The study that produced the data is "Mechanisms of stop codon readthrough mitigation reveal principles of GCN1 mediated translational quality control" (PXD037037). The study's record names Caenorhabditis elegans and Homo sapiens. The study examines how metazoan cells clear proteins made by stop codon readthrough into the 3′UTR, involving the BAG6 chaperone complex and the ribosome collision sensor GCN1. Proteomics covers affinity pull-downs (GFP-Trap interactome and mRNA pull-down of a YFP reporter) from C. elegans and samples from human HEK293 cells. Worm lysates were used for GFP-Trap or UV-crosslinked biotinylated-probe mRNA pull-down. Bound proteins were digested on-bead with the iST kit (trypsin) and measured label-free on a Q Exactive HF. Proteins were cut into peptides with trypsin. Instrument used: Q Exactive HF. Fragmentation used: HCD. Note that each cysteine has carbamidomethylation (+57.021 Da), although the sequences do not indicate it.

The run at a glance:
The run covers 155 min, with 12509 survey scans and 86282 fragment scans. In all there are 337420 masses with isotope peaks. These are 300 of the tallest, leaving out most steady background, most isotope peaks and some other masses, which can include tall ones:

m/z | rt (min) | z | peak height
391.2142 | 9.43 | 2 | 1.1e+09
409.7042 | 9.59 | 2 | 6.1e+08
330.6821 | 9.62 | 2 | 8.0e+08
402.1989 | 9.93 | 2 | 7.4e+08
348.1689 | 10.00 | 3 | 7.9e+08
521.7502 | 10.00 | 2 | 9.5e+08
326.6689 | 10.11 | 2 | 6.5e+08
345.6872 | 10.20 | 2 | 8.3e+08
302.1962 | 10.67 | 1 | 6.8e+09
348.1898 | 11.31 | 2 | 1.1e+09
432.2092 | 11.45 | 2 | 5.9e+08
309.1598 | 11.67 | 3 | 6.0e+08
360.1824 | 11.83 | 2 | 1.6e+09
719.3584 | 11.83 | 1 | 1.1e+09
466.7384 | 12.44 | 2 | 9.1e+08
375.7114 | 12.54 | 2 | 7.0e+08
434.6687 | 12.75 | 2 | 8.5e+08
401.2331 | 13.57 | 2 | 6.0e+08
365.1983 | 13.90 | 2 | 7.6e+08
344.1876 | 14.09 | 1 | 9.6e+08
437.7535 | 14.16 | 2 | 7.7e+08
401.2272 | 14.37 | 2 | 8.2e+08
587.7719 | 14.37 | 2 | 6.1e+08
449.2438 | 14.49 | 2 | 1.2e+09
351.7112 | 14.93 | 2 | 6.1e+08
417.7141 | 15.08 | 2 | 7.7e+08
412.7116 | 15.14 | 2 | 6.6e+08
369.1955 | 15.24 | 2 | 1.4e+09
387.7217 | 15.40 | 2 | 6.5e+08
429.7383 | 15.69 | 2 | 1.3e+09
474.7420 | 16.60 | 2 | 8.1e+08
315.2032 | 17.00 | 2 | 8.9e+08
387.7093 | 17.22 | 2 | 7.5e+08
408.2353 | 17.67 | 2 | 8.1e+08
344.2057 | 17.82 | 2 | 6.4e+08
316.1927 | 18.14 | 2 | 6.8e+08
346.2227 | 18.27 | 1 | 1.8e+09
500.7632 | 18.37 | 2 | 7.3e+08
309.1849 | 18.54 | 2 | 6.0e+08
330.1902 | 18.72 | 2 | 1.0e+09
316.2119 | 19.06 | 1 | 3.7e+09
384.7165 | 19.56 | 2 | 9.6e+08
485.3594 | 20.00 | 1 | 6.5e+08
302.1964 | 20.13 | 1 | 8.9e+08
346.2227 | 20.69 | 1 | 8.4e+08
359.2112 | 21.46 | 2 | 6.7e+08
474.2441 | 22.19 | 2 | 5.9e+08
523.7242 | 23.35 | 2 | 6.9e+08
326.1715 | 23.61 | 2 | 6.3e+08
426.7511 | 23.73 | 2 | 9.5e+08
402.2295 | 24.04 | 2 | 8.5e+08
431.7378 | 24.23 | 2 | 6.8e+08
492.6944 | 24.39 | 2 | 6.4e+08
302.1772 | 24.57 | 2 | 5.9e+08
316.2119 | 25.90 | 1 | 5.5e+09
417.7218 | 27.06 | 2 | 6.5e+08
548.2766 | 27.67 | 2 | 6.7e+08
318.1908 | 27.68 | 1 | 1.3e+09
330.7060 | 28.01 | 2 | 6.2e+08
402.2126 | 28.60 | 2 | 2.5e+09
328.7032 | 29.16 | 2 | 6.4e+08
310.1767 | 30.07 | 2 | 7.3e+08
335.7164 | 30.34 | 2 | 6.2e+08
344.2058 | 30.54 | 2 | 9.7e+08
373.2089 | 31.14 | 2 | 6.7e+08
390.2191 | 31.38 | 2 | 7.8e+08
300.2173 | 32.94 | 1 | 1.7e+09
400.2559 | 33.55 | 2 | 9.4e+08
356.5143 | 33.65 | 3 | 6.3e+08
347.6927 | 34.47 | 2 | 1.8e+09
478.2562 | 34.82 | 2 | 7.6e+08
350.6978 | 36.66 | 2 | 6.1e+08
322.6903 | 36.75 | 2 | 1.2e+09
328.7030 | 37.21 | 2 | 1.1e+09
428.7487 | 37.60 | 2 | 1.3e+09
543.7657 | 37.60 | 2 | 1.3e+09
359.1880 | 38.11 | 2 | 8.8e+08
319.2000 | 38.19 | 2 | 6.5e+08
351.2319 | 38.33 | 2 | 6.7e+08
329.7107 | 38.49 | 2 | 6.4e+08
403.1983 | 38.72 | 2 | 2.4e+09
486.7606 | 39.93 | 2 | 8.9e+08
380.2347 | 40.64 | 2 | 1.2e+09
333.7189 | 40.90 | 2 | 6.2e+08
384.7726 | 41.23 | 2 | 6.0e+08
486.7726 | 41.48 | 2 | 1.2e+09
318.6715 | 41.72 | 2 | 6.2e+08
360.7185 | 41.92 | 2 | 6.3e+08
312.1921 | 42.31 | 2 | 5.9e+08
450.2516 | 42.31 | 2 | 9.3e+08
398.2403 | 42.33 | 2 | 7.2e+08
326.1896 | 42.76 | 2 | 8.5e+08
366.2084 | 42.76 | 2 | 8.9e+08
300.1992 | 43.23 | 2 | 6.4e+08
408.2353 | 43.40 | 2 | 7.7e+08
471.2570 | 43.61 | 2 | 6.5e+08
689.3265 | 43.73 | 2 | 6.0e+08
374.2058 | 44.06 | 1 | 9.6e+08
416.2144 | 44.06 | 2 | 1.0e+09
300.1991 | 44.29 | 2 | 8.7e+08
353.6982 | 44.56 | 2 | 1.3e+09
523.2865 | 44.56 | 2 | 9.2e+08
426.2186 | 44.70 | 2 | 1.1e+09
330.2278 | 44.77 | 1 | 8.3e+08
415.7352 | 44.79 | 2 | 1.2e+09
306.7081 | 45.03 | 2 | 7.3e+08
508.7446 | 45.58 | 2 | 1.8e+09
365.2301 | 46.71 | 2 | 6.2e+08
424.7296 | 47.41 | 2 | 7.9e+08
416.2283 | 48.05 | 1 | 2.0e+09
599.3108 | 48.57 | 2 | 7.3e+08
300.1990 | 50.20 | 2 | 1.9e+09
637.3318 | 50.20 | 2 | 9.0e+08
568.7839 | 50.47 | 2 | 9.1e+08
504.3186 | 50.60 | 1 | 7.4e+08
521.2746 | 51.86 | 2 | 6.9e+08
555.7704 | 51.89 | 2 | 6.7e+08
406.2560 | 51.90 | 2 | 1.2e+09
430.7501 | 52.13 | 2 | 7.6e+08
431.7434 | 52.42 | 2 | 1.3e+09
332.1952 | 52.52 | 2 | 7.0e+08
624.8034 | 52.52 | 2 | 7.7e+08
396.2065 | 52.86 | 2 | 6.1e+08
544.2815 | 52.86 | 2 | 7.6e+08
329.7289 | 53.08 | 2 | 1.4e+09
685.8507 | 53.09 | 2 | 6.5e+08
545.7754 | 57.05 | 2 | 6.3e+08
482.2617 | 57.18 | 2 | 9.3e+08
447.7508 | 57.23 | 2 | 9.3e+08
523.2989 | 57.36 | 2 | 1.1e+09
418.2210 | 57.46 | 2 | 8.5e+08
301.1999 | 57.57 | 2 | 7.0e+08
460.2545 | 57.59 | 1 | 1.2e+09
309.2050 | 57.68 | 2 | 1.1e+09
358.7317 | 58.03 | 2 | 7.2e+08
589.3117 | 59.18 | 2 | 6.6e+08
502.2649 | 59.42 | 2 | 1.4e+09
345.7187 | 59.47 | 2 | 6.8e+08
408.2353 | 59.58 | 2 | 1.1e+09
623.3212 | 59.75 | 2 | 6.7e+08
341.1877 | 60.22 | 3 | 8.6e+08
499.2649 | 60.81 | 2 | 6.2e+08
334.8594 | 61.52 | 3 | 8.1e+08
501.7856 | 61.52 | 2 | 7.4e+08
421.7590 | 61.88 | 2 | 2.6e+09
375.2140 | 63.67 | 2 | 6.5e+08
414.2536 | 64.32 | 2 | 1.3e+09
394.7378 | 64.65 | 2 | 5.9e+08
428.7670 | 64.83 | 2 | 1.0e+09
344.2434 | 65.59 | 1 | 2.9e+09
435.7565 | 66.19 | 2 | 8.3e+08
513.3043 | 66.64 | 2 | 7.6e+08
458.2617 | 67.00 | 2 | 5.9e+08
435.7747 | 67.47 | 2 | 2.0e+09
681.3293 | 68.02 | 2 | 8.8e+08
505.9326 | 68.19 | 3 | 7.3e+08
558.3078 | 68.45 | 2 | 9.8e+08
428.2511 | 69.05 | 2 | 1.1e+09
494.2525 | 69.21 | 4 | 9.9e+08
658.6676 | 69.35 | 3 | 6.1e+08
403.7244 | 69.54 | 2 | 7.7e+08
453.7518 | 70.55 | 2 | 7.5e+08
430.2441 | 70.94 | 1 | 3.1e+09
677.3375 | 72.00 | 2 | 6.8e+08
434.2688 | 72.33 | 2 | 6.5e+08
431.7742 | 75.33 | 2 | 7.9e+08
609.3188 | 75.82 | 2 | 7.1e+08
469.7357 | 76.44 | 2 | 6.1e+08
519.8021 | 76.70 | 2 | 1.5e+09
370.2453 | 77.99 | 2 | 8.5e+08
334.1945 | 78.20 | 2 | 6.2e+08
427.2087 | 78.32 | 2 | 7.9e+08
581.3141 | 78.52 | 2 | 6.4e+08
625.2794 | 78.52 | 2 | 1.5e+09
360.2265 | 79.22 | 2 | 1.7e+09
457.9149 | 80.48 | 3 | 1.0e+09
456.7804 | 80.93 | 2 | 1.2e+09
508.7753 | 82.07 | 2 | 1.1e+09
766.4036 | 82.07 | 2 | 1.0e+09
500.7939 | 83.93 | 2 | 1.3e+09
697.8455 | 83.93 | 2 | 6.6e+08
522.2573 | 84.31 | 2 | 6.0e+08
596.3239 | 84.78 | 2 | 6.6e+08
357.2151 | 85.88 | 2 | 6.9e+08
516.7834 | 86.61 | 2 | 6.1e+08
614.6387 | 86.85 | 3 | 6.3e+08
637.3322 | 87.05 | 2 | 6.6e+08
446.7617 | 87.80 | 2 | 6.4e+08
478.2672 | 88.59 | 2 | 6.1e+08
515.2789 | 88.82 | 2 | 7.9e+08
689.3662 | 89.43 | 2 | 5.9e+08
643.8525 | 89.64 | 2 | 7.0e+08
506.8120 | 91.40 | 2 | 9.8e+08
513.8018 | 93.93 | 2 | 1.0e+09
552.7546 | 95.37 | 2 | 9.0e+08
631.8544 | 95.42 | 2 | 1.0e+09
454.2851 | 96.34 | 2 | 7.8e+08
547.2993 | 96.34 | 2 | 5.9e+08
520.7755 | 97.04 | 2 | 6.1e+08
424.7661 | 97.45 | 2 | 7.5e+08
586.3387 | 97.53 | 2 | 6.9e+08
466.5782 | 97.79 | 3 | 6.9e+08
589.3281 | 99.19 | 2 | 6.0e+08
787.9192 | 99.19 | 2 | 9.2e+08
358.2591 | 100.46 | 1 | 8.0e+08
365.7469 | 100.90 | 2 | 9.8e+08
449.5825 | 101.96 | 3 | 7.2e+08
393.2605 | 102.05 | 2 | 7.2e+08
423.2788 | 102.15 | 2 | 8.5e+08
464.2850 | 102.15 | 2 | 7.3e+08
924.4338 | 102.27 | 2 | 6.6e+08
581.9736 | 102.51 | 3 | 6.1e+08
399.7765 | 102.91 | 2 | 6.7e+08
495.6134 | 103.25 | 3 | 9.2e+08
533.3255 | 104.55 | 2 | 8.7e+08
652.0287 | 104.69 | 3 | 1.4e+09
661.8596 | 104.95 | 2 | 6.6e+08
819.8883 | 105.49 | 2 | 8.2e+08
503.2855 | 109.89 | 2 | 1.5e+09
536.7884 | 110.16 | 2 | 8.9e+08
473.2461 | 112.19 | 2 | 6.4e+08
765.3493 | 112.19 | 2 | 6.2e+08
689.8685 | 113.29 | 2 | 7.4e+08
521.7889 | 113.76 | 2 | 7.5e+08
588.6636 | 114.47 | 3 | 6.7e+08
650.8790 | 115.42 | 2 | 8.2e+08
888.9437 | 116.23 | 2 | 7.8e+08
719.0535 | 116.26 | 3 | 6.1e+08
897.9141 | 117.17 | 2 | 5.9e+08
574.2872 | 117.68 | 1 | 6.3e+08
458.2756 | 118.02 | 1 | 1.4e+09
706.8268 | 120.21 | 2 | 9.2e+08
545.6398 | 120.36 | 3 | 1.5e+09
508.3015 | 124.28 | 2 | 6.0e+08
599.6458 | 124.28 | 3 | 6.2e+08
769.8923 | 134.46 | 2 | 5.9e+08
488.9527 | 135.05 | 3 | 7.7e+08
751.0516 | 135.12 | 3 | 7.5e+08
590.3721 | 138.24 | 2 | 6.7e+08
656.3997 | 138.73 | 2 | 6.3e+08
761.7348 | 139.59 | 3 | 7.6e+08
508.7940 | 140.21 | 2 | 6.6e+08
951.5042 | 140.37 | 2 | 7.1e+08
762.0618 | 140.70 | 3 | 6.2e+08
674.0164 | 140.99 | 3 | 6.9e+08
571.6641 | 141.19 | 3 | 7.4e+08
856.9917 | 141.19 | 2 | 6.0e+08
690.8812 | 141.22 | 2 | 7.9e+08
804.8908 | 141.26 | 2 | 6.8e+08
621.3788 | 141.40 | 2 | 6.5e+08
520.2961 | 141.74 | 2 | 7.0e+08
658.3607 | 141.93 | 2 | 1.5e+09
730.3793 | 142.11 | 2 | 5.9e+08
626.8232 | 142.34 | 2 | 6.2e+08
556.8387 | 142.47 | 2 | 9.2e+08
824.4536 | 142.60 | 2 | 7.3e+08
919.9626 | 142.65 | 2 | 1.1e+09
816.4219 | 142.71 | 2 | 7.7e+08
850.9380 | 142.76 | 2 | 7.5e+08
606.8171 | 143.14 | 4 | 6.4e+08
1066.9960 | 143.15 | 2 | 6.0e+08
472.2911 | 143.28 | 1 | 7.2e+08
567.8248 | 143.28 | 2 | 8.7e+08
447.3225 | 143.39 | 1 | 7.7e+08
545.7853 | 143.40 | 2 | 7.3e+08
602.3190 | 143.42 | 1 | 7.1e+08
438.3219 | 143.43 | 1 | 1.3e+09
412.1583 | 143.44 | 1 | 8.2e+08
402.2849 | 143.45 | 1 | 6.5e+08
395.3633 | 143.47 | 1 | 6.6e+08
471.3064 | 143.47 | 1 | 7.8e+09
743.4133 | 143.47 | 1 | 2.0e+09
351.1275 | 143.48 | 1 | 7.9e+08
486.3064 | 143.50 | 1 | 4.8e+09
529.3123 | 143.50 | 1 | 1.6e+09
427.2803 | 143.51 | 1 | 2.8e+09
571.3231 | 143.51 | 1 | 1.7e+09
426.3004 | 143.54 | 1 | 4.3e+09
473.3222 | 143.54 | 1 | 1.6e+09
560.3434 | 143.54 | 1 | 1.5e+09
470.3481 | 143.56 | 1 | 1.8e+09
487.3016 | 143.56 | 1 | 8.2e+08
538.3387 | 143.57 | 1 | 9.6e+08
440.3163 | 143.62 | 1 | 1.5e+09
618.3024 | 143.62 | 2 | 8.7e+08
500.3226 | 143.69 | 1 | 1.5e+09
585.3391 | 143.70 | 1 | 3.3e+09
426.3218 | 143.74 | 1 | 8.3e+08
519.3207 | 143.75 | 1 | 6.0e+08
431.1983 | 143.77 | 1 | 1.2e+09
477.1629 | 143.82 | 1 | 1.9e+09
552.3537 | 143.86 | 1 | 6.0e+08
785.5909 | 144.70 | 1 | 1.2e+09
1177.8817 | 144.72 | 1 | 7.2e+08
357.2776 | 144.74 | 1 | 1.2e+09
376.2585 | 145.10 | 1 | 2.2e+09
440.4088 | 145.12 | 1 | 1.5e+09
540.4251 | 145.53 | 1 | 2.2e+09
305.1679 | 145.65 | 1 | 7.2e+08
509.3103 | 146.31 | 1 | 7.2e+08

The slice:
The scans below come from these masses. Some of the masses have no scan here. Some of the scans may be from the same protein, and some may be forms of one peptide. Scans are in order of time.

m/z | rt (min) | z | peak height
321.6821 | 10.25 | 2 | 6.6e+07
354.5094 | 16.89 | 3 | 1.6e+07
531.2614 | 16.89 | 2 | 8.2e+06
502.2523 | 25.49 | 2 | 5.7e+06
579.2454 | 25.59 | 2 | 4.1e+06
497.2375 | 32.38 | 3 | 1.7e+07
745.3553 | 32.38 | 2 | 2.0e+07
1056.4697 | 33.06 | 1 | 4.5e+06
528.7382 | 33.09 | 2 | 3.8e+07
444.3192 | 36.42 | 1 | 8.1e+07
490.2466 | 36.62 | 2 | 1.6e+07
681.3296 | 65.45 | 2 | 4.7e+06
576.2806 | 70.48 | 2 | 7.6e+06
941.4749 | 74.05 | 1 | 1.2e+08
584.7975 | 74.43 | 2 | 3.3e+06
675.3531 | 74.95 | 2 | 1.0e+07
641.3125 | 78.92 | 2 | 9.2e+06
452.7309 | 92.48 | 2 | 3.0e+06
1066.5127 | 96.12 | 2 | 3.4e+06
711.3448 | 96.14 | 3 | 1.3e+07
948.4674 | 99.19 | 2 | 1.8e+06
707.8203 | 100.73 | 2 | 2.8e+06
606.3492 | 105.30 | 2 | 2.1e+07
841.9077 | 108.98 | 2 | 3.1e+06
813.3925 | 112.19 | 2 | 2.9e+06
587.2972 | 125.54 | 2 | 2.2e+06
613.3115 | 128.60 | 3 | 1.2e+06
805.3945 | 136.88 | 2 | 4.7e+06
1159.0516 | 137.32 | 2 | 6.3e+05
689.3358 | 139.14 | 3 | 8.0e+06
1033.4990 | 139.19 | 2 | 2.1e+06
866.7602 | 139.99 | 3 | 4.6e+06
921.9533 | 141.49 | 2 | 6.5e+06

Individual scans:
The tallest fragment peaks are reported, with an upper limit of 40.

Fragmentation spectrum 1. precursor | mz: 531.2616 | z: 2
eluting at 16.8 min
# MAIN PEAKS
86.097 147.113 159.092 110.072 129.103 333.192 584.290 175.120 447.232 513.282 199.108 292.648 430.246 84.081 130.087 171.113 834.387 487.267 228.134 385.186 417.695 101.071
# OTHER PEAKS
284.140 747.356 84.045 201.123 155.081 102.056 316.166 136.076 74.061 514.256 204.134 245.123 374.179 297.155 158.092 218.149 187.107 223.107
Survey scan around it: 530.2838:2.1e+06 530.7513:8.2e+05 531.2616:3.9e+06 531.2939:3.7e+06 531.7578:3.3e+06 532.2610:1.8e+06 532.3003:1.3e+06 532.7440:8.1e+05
Possible identities:
1) GGLSYHGNTR (high, 99%)
Identified fragments: 74.061 imm. T, 86.097 imm. L/I, 110.072 imm. H, 136.076 imm. Y, 158.092 y1-17, 171.113 internal GL, 175.120 y1, 201.123 internal LS, 228.134 b3, 292.648 y5(2+), 297.155 b4-18, 374.179 y6(2+), 417.695 y7(2+), 447.232 y4, 584.290 y5, 747.356 y6, 834.387 y7

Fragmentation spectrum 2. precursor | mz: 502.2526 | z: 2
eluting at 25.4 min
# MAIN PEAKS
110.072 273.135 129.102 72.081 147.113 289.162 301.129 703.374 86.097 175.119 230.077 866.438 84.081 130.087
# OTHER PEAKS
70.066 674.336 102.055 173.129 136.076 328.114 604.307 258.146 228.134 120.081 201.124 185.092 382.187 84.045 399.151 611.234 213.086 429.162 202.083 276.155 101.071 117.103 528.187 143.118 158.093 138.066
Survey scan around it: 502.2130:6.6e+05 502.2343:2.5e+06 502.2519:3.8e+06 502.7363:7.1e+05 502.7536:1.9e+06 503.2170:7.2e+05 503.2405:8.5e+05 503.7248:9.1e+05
Possible identities:
1) HYVLSDGGR (high, 99%)
Identified fragments: 72.081 imm. V, 86.097 imm. L/I, 110.072 imm. H, 136.076 imm. Y, 158.093 y1-17, 173.129 internal LS-28, 175.119 y1, 201.124 internal LS, 230.077 internal DGG, 273.135 a2, 289.162 y3, 301.129 b2, 382.187 b3-18, 604.307 y6, 703.374 y7, 866.438 y8

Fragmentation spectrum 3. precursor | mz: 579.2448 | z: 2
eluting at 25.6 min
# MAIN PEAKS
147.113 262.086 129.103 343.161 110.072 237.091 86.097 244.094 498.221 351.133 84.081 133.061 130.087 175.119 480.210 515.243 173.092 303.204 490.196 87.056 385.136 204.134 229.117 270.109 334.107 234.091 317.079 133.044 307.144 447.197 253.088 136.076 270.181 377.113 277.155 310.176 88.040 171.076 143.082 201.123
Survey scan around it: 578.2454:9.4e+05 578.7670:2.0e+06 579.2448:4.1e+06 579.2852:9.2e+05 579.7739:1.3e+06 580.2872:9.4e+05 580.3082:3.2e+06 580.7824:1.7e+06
Possible identities: unassigned

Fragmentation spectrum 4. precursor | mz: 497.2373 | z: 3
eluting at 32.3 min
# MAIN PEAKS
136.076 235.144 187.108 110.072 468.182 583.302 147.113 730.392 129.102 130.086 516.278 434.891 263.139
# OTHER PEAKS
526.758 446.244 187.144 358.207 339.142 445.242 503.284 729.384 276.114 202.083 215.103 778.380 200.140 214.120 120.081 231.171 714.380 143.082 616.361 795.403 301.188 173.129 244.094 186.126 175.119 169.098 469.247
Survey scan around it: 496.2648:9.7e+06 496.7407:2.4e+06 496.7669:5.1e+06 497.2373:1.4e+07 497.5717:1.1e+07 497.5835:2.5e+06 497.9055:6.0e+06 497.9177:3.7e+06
Possible identities:
1) HSNEM(ox)TGTIENIK (fairly high, 90%)
Identified fragments: 110.072 imm. H, 129.102 y1-18, 130.086 y1-17, 147.113 y1, 339.142 b3, 468.182 b4, 503.284 y4, 616.361 y5
Apparently also in the isolation window: YVNVASGPGK/2 at m/z 496.27, with 263.139 b2, 301.188 y3, 358.207 y4, 445.242 y5, 516.278 y6

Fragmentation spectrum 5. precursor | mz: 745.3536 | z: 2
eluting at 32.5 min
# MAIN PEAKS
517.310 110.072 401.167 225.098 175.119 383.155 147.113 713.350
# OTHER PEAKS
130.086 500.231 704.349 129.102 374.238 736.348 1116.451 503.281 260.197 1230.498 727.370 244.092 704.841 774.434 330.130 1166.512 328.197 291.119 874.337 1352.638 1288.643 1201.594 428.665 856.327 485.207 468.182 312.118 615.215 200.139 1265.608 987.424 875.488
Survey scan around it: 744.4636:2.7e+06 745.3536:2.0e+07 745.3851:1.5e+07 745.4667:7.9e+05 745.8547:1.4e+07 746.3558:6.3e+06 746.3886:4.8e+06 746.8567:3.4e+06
Same neutral mass as scan 4, at another charge and at about the same time. Recurring here: scan 4's b4, y1 and y4.
Possible identities:
1) HSNEM(ox)TGTIENIK (high, 99%)
Identified fragments: 110.072 imm. H, 129.102 y1-18, 130.086 y1-17, 147.113 y1, 225.098 b2, 244.092 internal NE, 260.197 y2, 374.238 y3, 428.665 b8-18(2+), 468.182 b4, 485.207 b9-18(2+), 503.281 y4, 615.215 b5, 713.350 prec-64(2+), 736.348 prec-18(2+), 774.434 y7, 856.327 b8-18, 874.337 b8, 875.488 y8, 987.424 b9, 1116.451 b10, 1166.512 b11-64, 1230.498 b11, 1265.608 y11, 1288.643 y12-64, 1352.638 y12

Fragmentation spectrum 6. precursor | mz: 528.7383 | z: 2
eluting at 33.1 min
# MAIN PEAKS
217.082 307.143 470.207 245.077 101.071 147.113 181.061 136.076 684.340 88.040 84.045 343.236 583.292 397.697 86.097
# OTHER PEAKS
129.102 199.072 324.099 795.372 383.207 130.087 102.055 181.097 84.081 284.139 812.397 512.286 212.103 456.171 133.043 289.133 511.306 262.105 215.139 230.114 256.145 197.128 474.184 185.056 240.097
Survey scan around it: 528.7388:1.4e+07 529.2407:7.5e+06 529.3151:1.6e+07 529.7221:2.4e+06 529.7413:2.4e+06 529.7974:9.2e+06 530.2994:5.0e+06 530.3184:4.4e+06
Possible identities:
1) DEQTLYCK (high, 99%)
Identified fragments: 84.045 imm. E-18, 84.081 imm. K-17, 86.097 imm. L/I, 88.040 a1, 101.071 imm. Q, 102.055 imm. E, 129.102 y1-18, 130.087 y1-17, 133.043 imm. C(cam), 136.076 imm. Y, 147.113 y1, 197.128 internal TL-18, 212.103 internal QT-18, 215.139 internal TL, 217.082 a2, 230.114 internal QT, 245.077 b2, 289.133 y2-18, 307.143 y2, 324.099 internal YC, 397.697 y6-18(2+), 456.171 b4-18, 470.207 y3, 474.184 b4, 583.292 y4, 684.340 y5, 795.372 y6-17, 812.397 y6

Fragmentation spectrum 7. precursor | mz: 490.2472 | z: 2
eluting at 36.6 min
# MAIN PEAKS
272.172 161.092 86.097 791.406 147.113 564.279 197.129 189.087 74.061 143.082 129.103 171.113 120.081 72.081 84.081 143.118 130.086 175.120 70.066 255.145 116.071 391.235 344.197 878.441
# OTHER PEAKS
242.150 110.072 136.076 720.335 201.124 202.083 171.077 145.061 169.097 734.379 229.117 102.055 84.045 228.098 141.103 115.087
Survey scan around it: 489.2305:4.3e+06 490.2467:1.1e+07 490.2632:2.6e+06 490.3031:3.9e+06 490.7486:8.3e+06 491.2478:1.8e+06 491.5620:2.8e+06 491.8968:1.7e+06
Possible identities:
1) TSGGLYEPR (high, 99%)
Identified fragments: 70.066 imm. P, 74.061 a1, 84.045 imm. E-18, 86.097 imm. L/I, 102.055 imm. E, 136.076 imm. Y, 143.118 internal GL-28, 145.061 internal SG, 161.092 a2, 171.077 b2-18, 171.113 internal GL, 175.120 y1, 189.087 b2, 202.083 internal SGG, 228.098 b3-18, 255.145 y2-17, 272.172 y2, 564.279 y4, 734.379 y6, 791.406 y7, 878.441 y8

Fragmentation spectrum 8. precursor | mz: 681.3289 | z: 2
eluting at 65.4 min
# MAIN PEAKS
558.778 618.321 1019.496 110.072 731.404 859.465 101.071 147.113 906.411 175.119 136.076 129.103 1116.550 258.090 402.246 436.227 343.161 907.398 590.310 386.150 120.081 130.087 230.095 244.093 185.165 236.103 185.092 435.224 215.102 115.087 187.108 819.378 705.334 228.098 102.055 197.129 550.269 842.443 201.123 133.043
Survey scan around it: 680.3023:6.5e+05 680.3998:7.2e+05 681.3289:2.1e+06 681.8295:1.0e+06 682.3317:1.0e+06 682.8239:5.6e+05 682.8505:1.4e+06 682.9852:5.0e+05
Possible identities:
1) ASSPCQITDNLR (high, 99%)
Identified fragments: 101.071 imm. Q, 133.043 imm. C(cam), 175.119 y1, 228.098 b3-18, 343.161 b4, 386.150 internal PCQ, 402.246 y3, 550.269 y9-17(2+), 558.778 y9(2+), 618.321 y5, 731.404 y6, 842.443 y7-17, 859.465 y7, 1019.496 y8, 1116.550 y9

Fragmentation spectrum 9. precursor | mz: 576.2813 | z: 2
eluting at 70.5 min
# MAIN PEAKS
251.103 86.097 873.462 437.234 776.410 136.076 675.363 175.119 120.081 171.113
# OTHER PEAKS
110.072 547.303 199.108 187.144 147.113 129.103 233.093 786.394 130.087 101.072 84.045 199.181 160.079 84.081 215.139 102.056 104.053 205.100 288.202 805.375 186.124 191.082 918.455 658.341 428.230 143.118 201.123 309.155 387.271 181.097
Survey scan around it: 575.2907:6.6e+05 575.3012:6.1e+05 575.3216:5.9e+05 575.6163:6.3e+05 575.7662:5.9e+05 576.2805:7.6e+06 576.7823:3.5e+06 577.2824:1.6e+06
Possible identities:
1) DYPTQCVLR (high, 99%)
Identified fragments: 84.045 imm. Q-17, 86.097 imm. L/I, 101.072 imm. Q, 136.076 imm. Y, 171.113 internal PT-28, 175.119 y1, 181.097 internal PT-18, 199.108 internal PT, 251.103 a2, 288.202 y2, 387.271 y3, 428.230 y7-18(2+), 437.234 y7(2+), 547.303 y4, 658.341 y5-17, 675.363 y5, 776.410 y6, 873.462 y7

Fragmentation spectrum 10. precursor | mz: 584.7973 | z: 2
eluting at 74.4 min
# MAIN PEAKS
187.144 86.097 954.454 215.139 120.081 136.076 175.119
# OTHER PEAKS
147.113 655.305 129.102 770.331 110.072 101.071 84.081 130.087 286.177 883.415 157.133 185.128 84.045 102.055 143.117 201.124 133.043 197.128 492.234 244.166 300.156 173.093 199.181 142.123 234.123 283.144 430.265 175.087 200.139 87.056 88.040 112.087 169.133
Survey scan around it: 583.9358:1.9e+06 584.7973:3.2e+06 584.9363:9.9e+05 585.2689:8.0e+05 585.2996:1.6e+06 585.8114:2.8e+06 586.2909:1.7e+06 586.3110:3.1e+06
Possible identities:
1) TIALDYTTDR (high, 99%)
Identified fragments: 86.097 imm. L/I, 88.040 imm. D, 112.087 imm. R-17, 136.076 imm. Y, 157.133 internal IA-28, 175.119 y1, 185.128 internal IA, 187.144 a2, 197.128 b2-18, 215.139 b2, 286.177 b3, 300.156 internal ALD, 655.305 y5, 770.331 y6, 883.415 y7, 954.454 y8

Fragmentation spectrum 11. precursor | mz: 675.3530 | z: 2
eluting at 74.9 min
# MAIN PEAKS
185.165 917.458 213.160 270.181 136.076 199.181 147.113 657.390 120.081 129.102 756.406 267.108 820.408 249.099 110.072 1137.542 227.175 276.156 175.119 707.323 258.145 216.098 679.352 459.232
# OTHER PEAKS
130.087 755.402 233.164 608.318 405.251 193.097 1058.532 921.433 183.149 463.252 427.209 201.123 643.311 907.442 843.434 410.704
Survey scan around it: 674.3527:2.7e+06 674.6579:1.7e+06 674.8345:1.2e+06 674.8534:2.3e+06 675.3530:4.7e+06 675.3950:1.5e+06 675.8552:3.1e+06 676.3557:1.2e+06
Possible identities:
1) VIGYPIDETQSK (high, 98%)
Identified fragments: 129.102 y1-18, 130.087 y1-17, 136.076 imm. Y, 147.113 y1, 185.165 a2, 213.160 b2, 216.098 internal QS, 270.181 b3, 410.704 y7(2+), 459.232 y8(2+), 463.252 y4, 707.323 y6, 820.408 y7, 917.458 y8, 1137.542 y10

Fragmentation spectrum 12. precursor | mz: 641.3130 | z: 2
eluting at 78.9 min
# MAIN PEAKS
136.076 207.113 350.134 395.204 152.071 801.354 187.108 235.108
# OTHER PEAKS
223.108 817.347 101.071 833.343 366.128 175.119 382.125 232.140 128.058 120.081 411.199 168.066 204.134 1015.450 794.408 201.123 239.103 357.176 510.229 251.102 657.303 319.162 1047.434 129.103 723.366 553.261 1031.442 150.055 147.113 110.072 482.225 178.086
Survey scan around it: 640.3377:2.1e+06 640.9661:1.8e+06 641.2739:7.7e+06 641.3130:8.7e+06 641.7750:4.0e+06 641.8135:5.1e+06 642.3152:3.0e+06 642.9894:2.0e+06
Possible identities:
1) LDQMAGLAYN(deam)GK (high, 99%)
Identified fragments: 101.071 imm. Q, 129.103 y1-18, 136.076 imm. Y, 147.113 y1, 187.108 y2-17, 201.123 a2, 204.134 y2, 319.162 y3, 350.134 internal AYN(deam), 357.176 b3, 482.225 y4, 553.261 y5, 723.366 y7, 794.408 y8

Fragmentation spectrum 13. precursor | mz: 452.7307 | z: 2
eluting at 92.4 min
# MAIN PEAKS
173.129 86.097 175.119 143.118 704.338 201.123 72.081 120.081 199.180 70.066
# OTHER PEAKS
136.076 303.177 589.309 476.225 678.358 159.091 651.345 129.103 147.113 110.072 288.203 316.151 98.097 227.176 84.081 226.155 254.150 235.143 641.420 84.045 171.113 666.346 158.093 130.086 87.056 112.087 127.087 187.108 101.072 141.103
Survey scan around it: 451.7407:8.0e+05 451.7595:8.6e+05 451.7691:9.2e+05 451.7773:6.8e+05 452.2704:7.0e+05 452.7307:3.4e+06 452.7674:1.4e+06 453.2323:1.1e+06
Possible identities:
1) SLDIWDR (fairly high, 95%)
Identified fragments: 86.097 imm. L/I, 112.087 imm. R-17, 158.093 y1-17, 159.091 imm. W, 173.129 a2, 175.119 y1, 201.123 b2, 316.151 b3, 476.225 y3, 589.309 y4, 704.338 y5

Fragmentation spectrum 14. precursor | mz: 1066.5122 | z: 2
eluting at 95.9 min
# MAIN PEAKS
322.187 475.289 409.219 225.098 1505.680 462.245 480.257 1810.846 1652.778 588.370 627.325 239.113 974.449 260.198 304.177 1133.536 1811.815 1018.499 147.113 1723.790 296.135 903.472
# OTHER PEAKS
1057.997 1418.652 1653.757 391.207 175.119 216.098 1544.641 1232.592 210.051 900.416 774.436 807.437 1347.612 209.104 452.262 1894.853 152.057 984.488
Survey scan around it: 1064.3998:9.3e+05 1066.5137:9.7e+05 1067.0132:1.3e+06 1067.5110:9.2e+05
Possible identities:
1) LAHSAFSADVDDEGEISQIK (high, 99%)
Identified fragments: 147.113 y1, 209.104 internal AH, 216.098 internal SQ, 225.098 internal HS, 260.198 y2, 296.135 internal AHS, 304.177 b3-18, 322.187 b3, 391.207 b4-18, 409.219 b4, 452.262 a5, 462.245 b5-18, 475.289 y4, 480.257 b5, 588.370 y5, 627.325 b6, 774.436 y7, 900.416 b9, 903.472 y8, 974.449 y18(2+), 1018.499 y9, 1057.997 prec-17(2+), 1133.536 y10, 1232.592 y11, 1347.612 y12, 1418.652 y13, 1505.680 y14, 1544.641 b15, 1652.778 y15, 1723.790 y16, 1810.846 y17

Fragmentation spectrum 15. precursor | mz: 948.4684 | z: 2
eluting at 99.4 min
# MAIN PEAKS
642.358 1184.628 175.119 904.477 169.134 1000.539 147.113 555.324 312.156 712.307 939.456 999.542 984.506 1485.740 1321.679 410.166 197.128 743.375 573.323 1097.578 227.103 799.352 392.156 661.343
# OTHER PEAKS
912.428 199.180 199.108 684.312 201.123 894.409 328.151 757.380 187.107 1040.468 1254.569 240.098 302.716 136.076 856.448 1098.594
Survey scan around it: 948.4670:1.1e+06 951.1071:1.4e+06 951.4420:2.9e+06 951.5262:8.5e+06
Possible identities:
1) (pyro)-QQSTFHSIQVDSPPSVR (high, 99%)
Identified fragments: 175.119 y1, 187.107 internal SV, 201.123 internal SI, 240.098 b2, 410.166 b4-18, 555.324 y5, 642.358 y6, 661.343 y12(2+), 684.312 a6, 712.307 b6, 757.380 y7, 856.448 y8, 894.409 b8-18, 912.428 b8, 939.456 prec-18(2+), 984.506 y9, 1040.468 b9, 1097.578 y10, 1184.628 y11, 1254.569 b11, 1321.679 y12

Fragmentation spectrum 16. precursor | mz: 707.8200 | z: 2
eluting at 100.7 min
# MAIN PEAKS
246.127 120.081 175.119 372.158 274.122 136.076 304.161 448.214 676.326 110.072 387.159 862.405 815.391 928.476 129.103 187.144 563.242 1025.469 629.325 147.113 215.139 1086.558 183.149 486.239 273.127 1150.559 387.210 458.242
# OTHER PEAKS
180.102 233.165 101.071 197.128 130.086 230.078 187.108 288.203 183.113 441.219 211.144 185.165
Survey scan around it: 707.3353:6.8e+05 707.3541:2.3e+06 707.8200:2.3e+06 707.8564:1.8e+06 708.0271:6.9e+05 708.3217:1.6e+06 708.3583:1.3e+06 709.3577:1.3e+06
Possible identities:
1) ELM(ox)YWIDGSER (high, 99%)
Identified fragments: 136.076 imm. Y, 175.119 y1, 215.139 a2, 304.161 y2, 372.158 b3-18, 448.214 y4, 563.242 y5, 676.326 y6, 862.405 y7, 1025.469 y8

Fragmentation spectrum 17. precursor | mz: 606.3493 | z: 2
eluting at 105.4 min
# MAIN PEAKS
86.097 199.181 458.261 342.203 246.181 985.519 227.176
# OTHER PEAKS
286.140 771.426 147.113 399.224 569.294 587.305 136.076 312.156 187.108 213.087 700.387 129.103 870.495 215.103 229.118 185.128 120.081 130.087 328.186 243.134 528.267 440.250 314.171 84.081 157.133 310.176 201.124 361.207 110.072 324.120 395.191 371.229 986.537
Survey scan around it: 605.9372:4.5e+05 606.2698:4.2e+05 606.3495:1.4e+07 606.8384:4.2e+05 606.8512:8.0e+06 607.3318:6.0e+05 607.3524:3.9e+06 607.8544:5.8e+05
Possible identities:
1) IIDVAIEPDVK (high, 99%)
Identified fragments: 84.081 imm. K-17, 86.097 imm. L/I, 129.103 y1-18, 130.087 y1-17, 147.113 y1, 157.133 internal AI-28, 185.128 internal AI, 187.108 internal DV-28, 199.181 a2, 201.124 internal ID-28, 213.087 internal PD, 215.103 internal DV, 227.176 b2, 229.118 internal ID, 243.134 internal IE, 246.181 y2, 286.140 internal DVA, 312.156 internal PDV, 314.171 internal AIE, 328.186 internal IDV, 342.203 b3, 361.207 y3, 399.224 internal IDVA, 440.250 y4-18, 458.261 y4, 569.294 y5-18, 587.305 y5, 700.387 y6, 771.426 y7, 870.495 y8, 985.519 y9

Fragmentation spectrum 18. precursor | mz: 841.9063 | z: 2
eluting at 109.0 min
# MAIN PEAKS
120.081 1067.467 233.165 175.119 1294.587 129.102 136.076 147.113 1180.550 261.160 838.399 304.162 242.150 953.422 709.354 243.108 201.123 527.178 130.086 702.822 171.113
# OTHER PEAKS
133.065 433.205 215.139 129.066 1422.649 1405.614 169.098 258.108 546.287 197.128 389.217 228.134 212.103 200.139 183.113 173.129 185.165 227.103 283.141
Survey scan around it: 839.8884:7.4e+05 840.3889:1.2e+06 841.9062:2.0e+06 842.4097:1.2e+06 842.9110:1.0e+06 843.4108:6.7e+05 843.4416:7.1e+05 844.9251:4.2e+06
Possible identities:
1) FLQNINDEYLEER (high, 99%)
Identified fragments: 120.081 imm. F, 136.076 imm. Y, 175.119 y1, 200.139 internal NI-28, 228.134 internal NI, 233.165 a2, 242.150 internal LQ, 243.108 internal QN, 261.160 b2, 304.162 y2, 389.217 b3, 433.205 y3, 546.287 y4, 702.822 y11-18(2+), 709.354 y5, 838.399 y6, 953.422 y7, 1067.467 y8, 1180.550 y9, 1294.587 y10, 1405.614 y11-17, 1422.649 y11

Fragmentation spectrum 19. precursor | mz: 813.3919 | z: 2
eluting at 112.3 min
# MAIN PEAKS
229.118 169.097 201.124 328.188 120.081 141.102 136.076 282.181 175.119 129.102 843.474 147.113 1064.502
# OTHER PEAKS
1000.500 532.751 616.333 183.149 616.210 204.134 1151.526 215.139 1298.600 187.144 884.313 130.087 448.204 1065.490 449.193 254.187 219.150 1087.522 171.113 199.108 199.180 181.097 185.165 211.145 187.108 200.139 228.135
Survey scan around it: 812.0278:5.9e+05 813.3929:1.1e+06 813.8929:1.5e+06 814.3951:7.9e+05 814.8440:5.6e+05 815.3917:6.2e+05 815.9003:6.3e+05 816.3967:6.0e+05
Possible identities:
1) DLVFSPTSM(ox)AIDEGK (high, 99%)
Identified fragments: 120.081 imm. F, 129.102 y1-18, 130.087 y1-17, 147.113 y1, 171.113 internal PT-28, 181.097 internal PT-18, 187.108 y2-17, 199.108 internal PT, 201.124 a2, 204.134 y2, 229.118 b2, 328.188 b3, 448.204 y4, 532.751 y10(2+), 1000.500 y10-64, 1064.502 y10, 1065.490 b10, 1087.522 y11-64, 1151.526 y11, 1298.600 y12

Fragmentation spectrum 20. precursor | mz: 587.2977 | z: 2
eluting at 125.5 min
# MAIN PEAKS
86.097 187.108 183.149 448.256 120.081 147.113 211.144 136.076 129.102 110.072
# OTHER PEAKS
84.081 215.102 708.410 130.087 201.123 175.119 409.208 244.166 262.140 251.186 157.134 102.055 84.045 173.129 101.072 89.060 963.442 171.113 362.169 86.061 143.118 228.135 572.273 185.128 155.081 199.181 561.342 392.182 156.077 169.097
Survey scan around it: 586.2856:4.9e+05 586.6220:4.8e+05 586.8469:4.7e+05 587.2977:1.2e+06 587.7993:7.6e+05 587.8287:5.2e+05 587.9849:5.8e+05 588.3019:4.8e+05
Possible identities:
1) PLLDYYFDK (high, 99%)
Identified fragments: 84.081 imm. K-17, 86.097 imm. L/I, 120.081 imm. F, 129.102 y1-18, 130.087 y1-17, 136.076 imm. Y, 147.113 y1, 183.149 a2, 211.144 b2, 262.140 y2, 392.182 y3-17, 409.208 y3, 572.273 y4, 963.442 y7

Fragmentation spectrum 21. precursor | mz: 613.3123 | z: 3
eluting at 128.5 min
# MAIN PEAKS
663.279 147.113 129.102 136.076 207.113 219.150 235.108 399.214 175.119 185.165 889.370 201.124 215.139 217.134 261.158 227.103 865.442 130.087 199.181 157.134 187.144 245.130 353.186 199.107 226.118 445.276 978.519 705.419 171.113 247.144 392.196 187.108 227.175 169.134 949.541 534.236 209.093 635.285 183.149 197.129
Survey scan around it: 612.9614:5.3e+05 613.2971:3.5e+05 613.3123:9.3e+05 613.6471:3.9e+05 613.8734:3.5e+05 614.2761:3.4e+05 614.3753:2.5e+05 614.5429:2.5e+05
Possible identities:
1) RTEM(ox)EPEPFFLLANK (high, 99%)
Identified fragments: 129.102 y1-18, 130.087 y1-17, 147.113 y1, 261.158 y2, 392.196 internal PFF, 445.276 y4, 534.236 b4, 635.285 a5, 663.279 b5, 705.419 y6, 889.370 b7, 949.541 y8

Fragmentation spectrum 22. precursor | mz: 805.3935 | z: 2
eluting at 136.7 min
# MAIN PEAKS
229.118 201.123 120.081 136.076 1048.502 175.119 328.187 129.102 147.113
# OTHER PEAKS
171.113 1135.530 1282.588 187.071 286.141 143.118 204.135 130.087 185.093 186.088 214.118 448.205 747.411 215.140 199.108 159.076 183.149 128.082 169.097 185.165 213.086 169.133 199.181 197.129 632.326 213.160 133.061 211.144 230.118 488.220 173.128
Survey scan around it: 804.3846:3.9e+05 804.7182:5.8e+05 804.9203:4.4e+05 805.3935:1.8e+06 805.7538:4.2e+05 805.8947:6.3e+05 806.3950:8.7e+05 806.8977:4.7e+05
Compared with scan 19, the neutral mass is about 16.00 Da lighter. Shared peaks include that scan's b2, b3, y1, y2 and y4. Moved by the same mass: scan 19's y10 to 1048.502, y11 to 1135.530.
Possible identities:
1) DLVFSPTSMAIDEGK (high, 99%)
Identified fragments: 120.081 imm. F, 129.102 y1-18, 130.087 y1-17, 147.113 y1, 159.076 internal EG-28, 171.113 internal PT-28, 185.093 internal SP, 185.165 internal LV-28, 187.071 internal EG, 199.108 internal PT, 201.123 a2, 204.135 y2, 213.160 internal LV, 229.118 b2, 286.141 internal SPT, 328.187 b3, 448.205 y4, 488.220 internal PTSMA, 632.326 y6, 1048.502 y10, 1135.530 y11

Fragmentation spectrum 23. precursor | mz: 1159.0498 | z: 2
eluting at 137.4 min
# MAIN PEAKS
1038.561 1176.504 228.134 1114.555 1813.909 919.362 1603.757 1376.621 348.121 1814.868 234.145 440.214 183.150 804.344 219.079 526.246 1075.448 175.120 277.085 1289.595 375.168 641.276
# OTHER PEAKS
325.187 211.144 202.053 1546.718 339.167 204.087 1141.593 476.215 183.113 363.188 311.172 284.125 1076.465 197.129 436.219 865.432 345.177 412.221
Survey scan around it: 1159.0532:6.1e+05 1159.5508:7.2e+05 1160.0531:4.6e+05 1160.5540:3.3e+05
Possible identities:
1) GVAM(ox)EPIGGLSITGVDYDYESK (high, 99%)
Identified fragments: 183.150 internal PI-28, 211.144 internal PI, 219.079 internal AM(ox), 228.134 b3, 234.145 y2, 277.085 internal M(ox)E, 311.172 b4-64, 325.187 internal PIGG, 345.177 y3-18, 348.121 internal AM(ox)E, 363.188 y3, 375.168 b4, 440.214 b5-64, 526.246 y4, 641.276 y5, 804.344 y6, 919.362 y7, 1075.448 y9, 1141.593 b12, 1176.504 y10, 1289.595 y11, 1376.621 y12, 1546.718 y14, 1603.757 y15, 1813.909 y17

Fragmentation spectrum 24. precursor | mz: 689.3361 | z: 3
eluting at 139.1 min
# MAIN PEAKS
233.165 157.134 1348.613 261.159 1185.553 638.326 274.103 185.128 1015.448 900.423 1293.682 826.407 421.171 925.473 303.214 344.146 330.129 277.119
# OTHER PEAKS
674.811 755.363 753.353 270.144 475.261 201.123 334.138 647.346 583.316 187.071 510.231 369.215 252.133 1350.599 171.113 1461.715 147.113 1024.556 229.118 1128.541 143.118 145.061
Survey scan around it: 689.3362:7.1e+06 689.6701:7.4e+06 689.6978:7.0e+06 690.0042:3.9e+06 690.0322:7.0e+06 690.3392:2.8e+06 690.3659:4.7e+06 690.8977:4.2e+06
Possible identities:
1) LASGEFIYGIDFDYGDRK (high, 99%)
Identified fragments: 143.118 internal GI-28, 145.061 internal SG, 147.113 y1, 157.134 a2, 171.113 internal GI, 185.128 b2, 187.071 internal GE, 201.123 internal ID-28, 229.118 internal ID, 233.165 internal FI-28, 261.159 internal FI, 274.103 internal SGE, 277.119 internal EF, 303.214 y2, 334.138 internal GEF, 421.171 internal SGEF, 475.261 y4, 638.326 y5, 674.811 y11(2+), 753.353 y6, 900.423 y7, 1015.448 y8, 1128.541 y9, 1185.553 y10, 1348.613 y11

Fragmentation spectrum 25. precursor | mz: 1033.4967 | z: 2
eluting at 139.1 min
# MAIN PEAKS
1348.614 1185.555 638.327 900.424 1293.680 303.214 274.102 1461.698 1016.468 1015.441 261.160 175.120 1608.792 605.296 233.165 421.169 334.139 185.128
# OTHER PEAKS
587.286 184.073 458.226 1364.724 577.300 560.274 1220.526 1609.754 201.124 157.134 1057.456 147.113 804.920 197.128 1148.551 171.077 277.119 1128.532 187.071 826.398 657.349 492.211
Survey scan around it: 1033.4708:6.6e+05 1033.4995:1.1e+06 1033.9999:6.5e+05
Same neutral mass as scan 24, in a different charge state and at about the same time. Recurring here: that scan's y1, y2, y5, y7, y8, y9, y10 and y11.
Possible identities:
1) LASGEFIYGIDFDYGDRK (high, 99%)
Identified fragments: 147.113 y1, 157.134 a2, 185.128 b2, 187.071 internal GE, 233.165 internal FI-28, 261.160 internal FI, 274.102 internal SGE, 277.119 internal EF, 303.214 y2, 334.139 internal GEF, 421.169 internal SGEF, 458.226 b5, 577.300 a6, 587.286 b6-18, 605.296 b6, 638.327 y5, 900.424 y7, 1015.441 y8, 1128.532 y9, 1148.551 b11-18, 1185.555 y10, 1348.614 y11, 1461.698 y12, 1608.792 y13

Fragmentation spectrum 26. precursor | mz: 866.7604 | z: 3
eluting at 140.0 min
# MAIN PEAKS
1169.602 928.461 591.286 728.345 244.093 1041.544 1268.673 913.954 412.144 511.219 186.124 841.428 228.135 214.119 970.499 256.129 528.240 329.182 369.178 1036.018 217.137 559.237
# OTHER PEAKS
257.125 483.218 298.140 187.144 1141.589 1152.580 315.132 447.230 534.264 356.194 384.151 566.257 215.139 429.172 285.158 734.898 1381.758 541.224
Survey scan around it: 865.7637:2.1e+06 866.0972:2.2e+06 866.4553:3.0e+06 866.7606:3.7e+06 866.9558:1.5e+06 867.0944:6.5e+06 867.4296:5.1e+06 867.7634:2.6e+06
Possible identities:
1) GDAANVMIGADDSLVQLSLHGSGTNR (high, 99%)
Identified fragments: 186.124 internal NV-28, 214.119 internal NV, 228.135 internal VQ, 244.093 b3, 257.125 internal AAN, 285.158 internal ANV, 315.132 b4, 329.182 internal QLS, 356.194 internal AANV, 412.144 b5-17, 429.172 b5, 447.230 y4, 511.219 b6-17, 528.240 b6, 534.264 y5, 591.286 y6, 728.345 y7, 734.898 y14(2+), 841.428 y8, 913.954 y18(2+), 928.461 y9, 970.499 y19(2+), 1036.018 y20(2+), 1041.544 y10, 1152.580 y11-17, 1169.602 y11, 1268.673 y12, 1381.758 y13

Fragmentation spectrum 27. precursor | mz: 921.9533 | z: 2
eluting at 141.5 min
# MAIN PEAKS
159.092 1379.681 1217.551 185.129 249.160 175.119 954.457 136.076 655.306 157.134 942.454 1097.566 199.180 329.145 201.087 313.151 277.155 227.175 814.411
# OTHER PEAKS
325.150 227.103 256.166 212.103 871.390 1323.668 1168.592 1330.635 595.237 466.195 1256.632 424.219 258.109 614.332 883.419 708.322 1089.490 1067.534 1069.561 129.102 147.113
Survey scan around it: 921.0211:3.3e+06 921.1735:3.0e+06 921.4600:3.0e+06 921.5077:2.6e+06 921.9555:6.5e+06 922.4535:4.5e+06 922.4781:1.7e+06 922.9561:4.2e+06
Possible identities:
1) IYWPNTIALDYTTDR as its M+1 isotope (medium, 80%)
2) IYWPN(deam)TIALDYTTDR (very low, 10%)
Deamidation and a 13C precursor both add about 1 Da.
Identified fragments for the first candidate: 136.076 imm. Y, 157.134 internal IA-28, 159.092 imm. W, 175.119 y1, 185.129 internal IA, 212.103 internal PN, 249.160 a2, 277.155 b2, 313.151 internal PNT, 655.306 y5, 883.419 y7, 954.457 y8, 1067.534 y9, 1168.592 y10, 1379.681 y12

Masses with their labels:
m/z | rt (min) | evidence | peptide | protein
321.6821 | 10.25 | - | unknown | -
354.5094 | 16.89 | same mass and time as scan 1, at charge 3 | GGLSYHGNTR | C44B7.5
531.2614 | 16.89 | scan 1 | GGLSYHGNTR | C44B7.5
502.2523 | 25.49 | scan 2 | HYVLSDGGR | lrp-1
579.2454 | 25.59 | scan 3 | unknown | -
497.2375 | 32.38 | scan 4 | HSNEM(ox)TGTIENIK | C44B7.5
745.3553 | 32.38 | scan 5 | HSNEM(ox)TGTIENIK | C44B7.5
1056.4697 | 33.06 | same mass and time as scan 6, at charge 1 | DEQTLYCK | C44B7.5
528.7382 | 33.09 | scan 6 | DEQTLYCK | C44B7.5
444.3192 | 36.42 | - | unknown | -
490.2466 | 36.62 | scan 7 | TSGGLYEPR | lrp-1
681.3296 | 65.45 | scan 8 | ASSPCQITDNLR | lrp-1
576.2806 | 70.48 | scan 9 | DYPTQCVLR | lrp-1
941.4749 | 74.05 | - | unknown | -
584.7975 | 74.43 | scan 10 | TIALDYTTDR | lrp-1
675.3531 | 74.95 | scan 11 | VIGYPIDETQSK | lrp-1
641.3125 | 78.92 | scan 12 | LDQMAGLAYN(deam)GK | C44B7.5
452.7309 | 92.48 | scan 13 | SLDIWDR | lrp-1
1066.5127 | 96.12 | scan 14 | LAHSAFSADVDDEGEISQIK | lrp-1
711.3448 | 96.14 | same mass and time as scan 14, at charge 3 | LAHSAFSADVDDEGEISQIK | lrp-1
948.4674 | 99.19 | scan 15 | (pyro)-QQSTFHSIQVDSPPSVR | lrp-1
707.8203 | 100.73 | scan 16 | ELM(ox)YWIDGSER | lrp-1
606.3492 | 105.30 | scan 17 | IIDVAIEPDVK | lrp-1
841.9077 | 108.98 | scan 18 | FLQNINDEYLEER | C29F7.2
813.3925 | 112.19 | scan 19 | DLVFSPTSM(ox)AIDEGK | lrp-1
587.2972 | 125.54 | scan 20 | PLLDYYFDK | C29F7.2
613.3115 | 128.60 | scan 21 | RTEM(ox)EPEPFFLLANK | lrp-1
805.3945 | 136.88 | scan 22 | DLVFSPTSMAIDEGK | lrp-1
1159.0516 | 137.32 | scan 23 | GVAM(ox)EPIGGLSITGVDYDYESK | lrp-1
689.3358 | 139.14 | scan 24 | LASGEFIYGIDFDYGDRK | lrp-1
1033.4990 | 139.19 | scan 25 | LASGEFIYGIDFDYGDRK | lrp-1
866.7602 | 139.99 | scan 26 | GDAANVMIGADDSLVQLSLHGSGTNR | lrp-1
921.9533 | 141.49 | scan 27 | IYWPNTIALDYTTDR as its M+1 isotope (uncertain) | lrp-1

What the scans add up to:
- Scans 1, 4, 5, 6 and 12: 4 peptides of Uncharacterized protein C44B7.5 (C44B7.5, Q18594). These scans cover residues 108-132, 151-158 and 187-196 of its 236 residues.
- Scans 2, 7, 8, 9, 10, 11, 13, 14, 15, 16, 17, 19, 21, 22, 23, 24, 25, 26 and 27: 17 peptides of Low-density lipoprotein receptor-related protein (lrp-1, Q04833). These scans cover residues 22-38, 420-437, 444-463, 1642-1656, 2013-2021, 2135-2168, 2396-2407, 2453-2463, 2593-2601, 2666-2672, 2774-2782, 3307-3321, 4179-4204, 4227-4237 and 4372-4386 of its 4753 residues.
- Scans 18 and 20: 2 peptides of CHK kinase-like domain-containing protein (C29F7.2, O17621). These scans cover residues 235-247 and 307-315 of its 394 residues.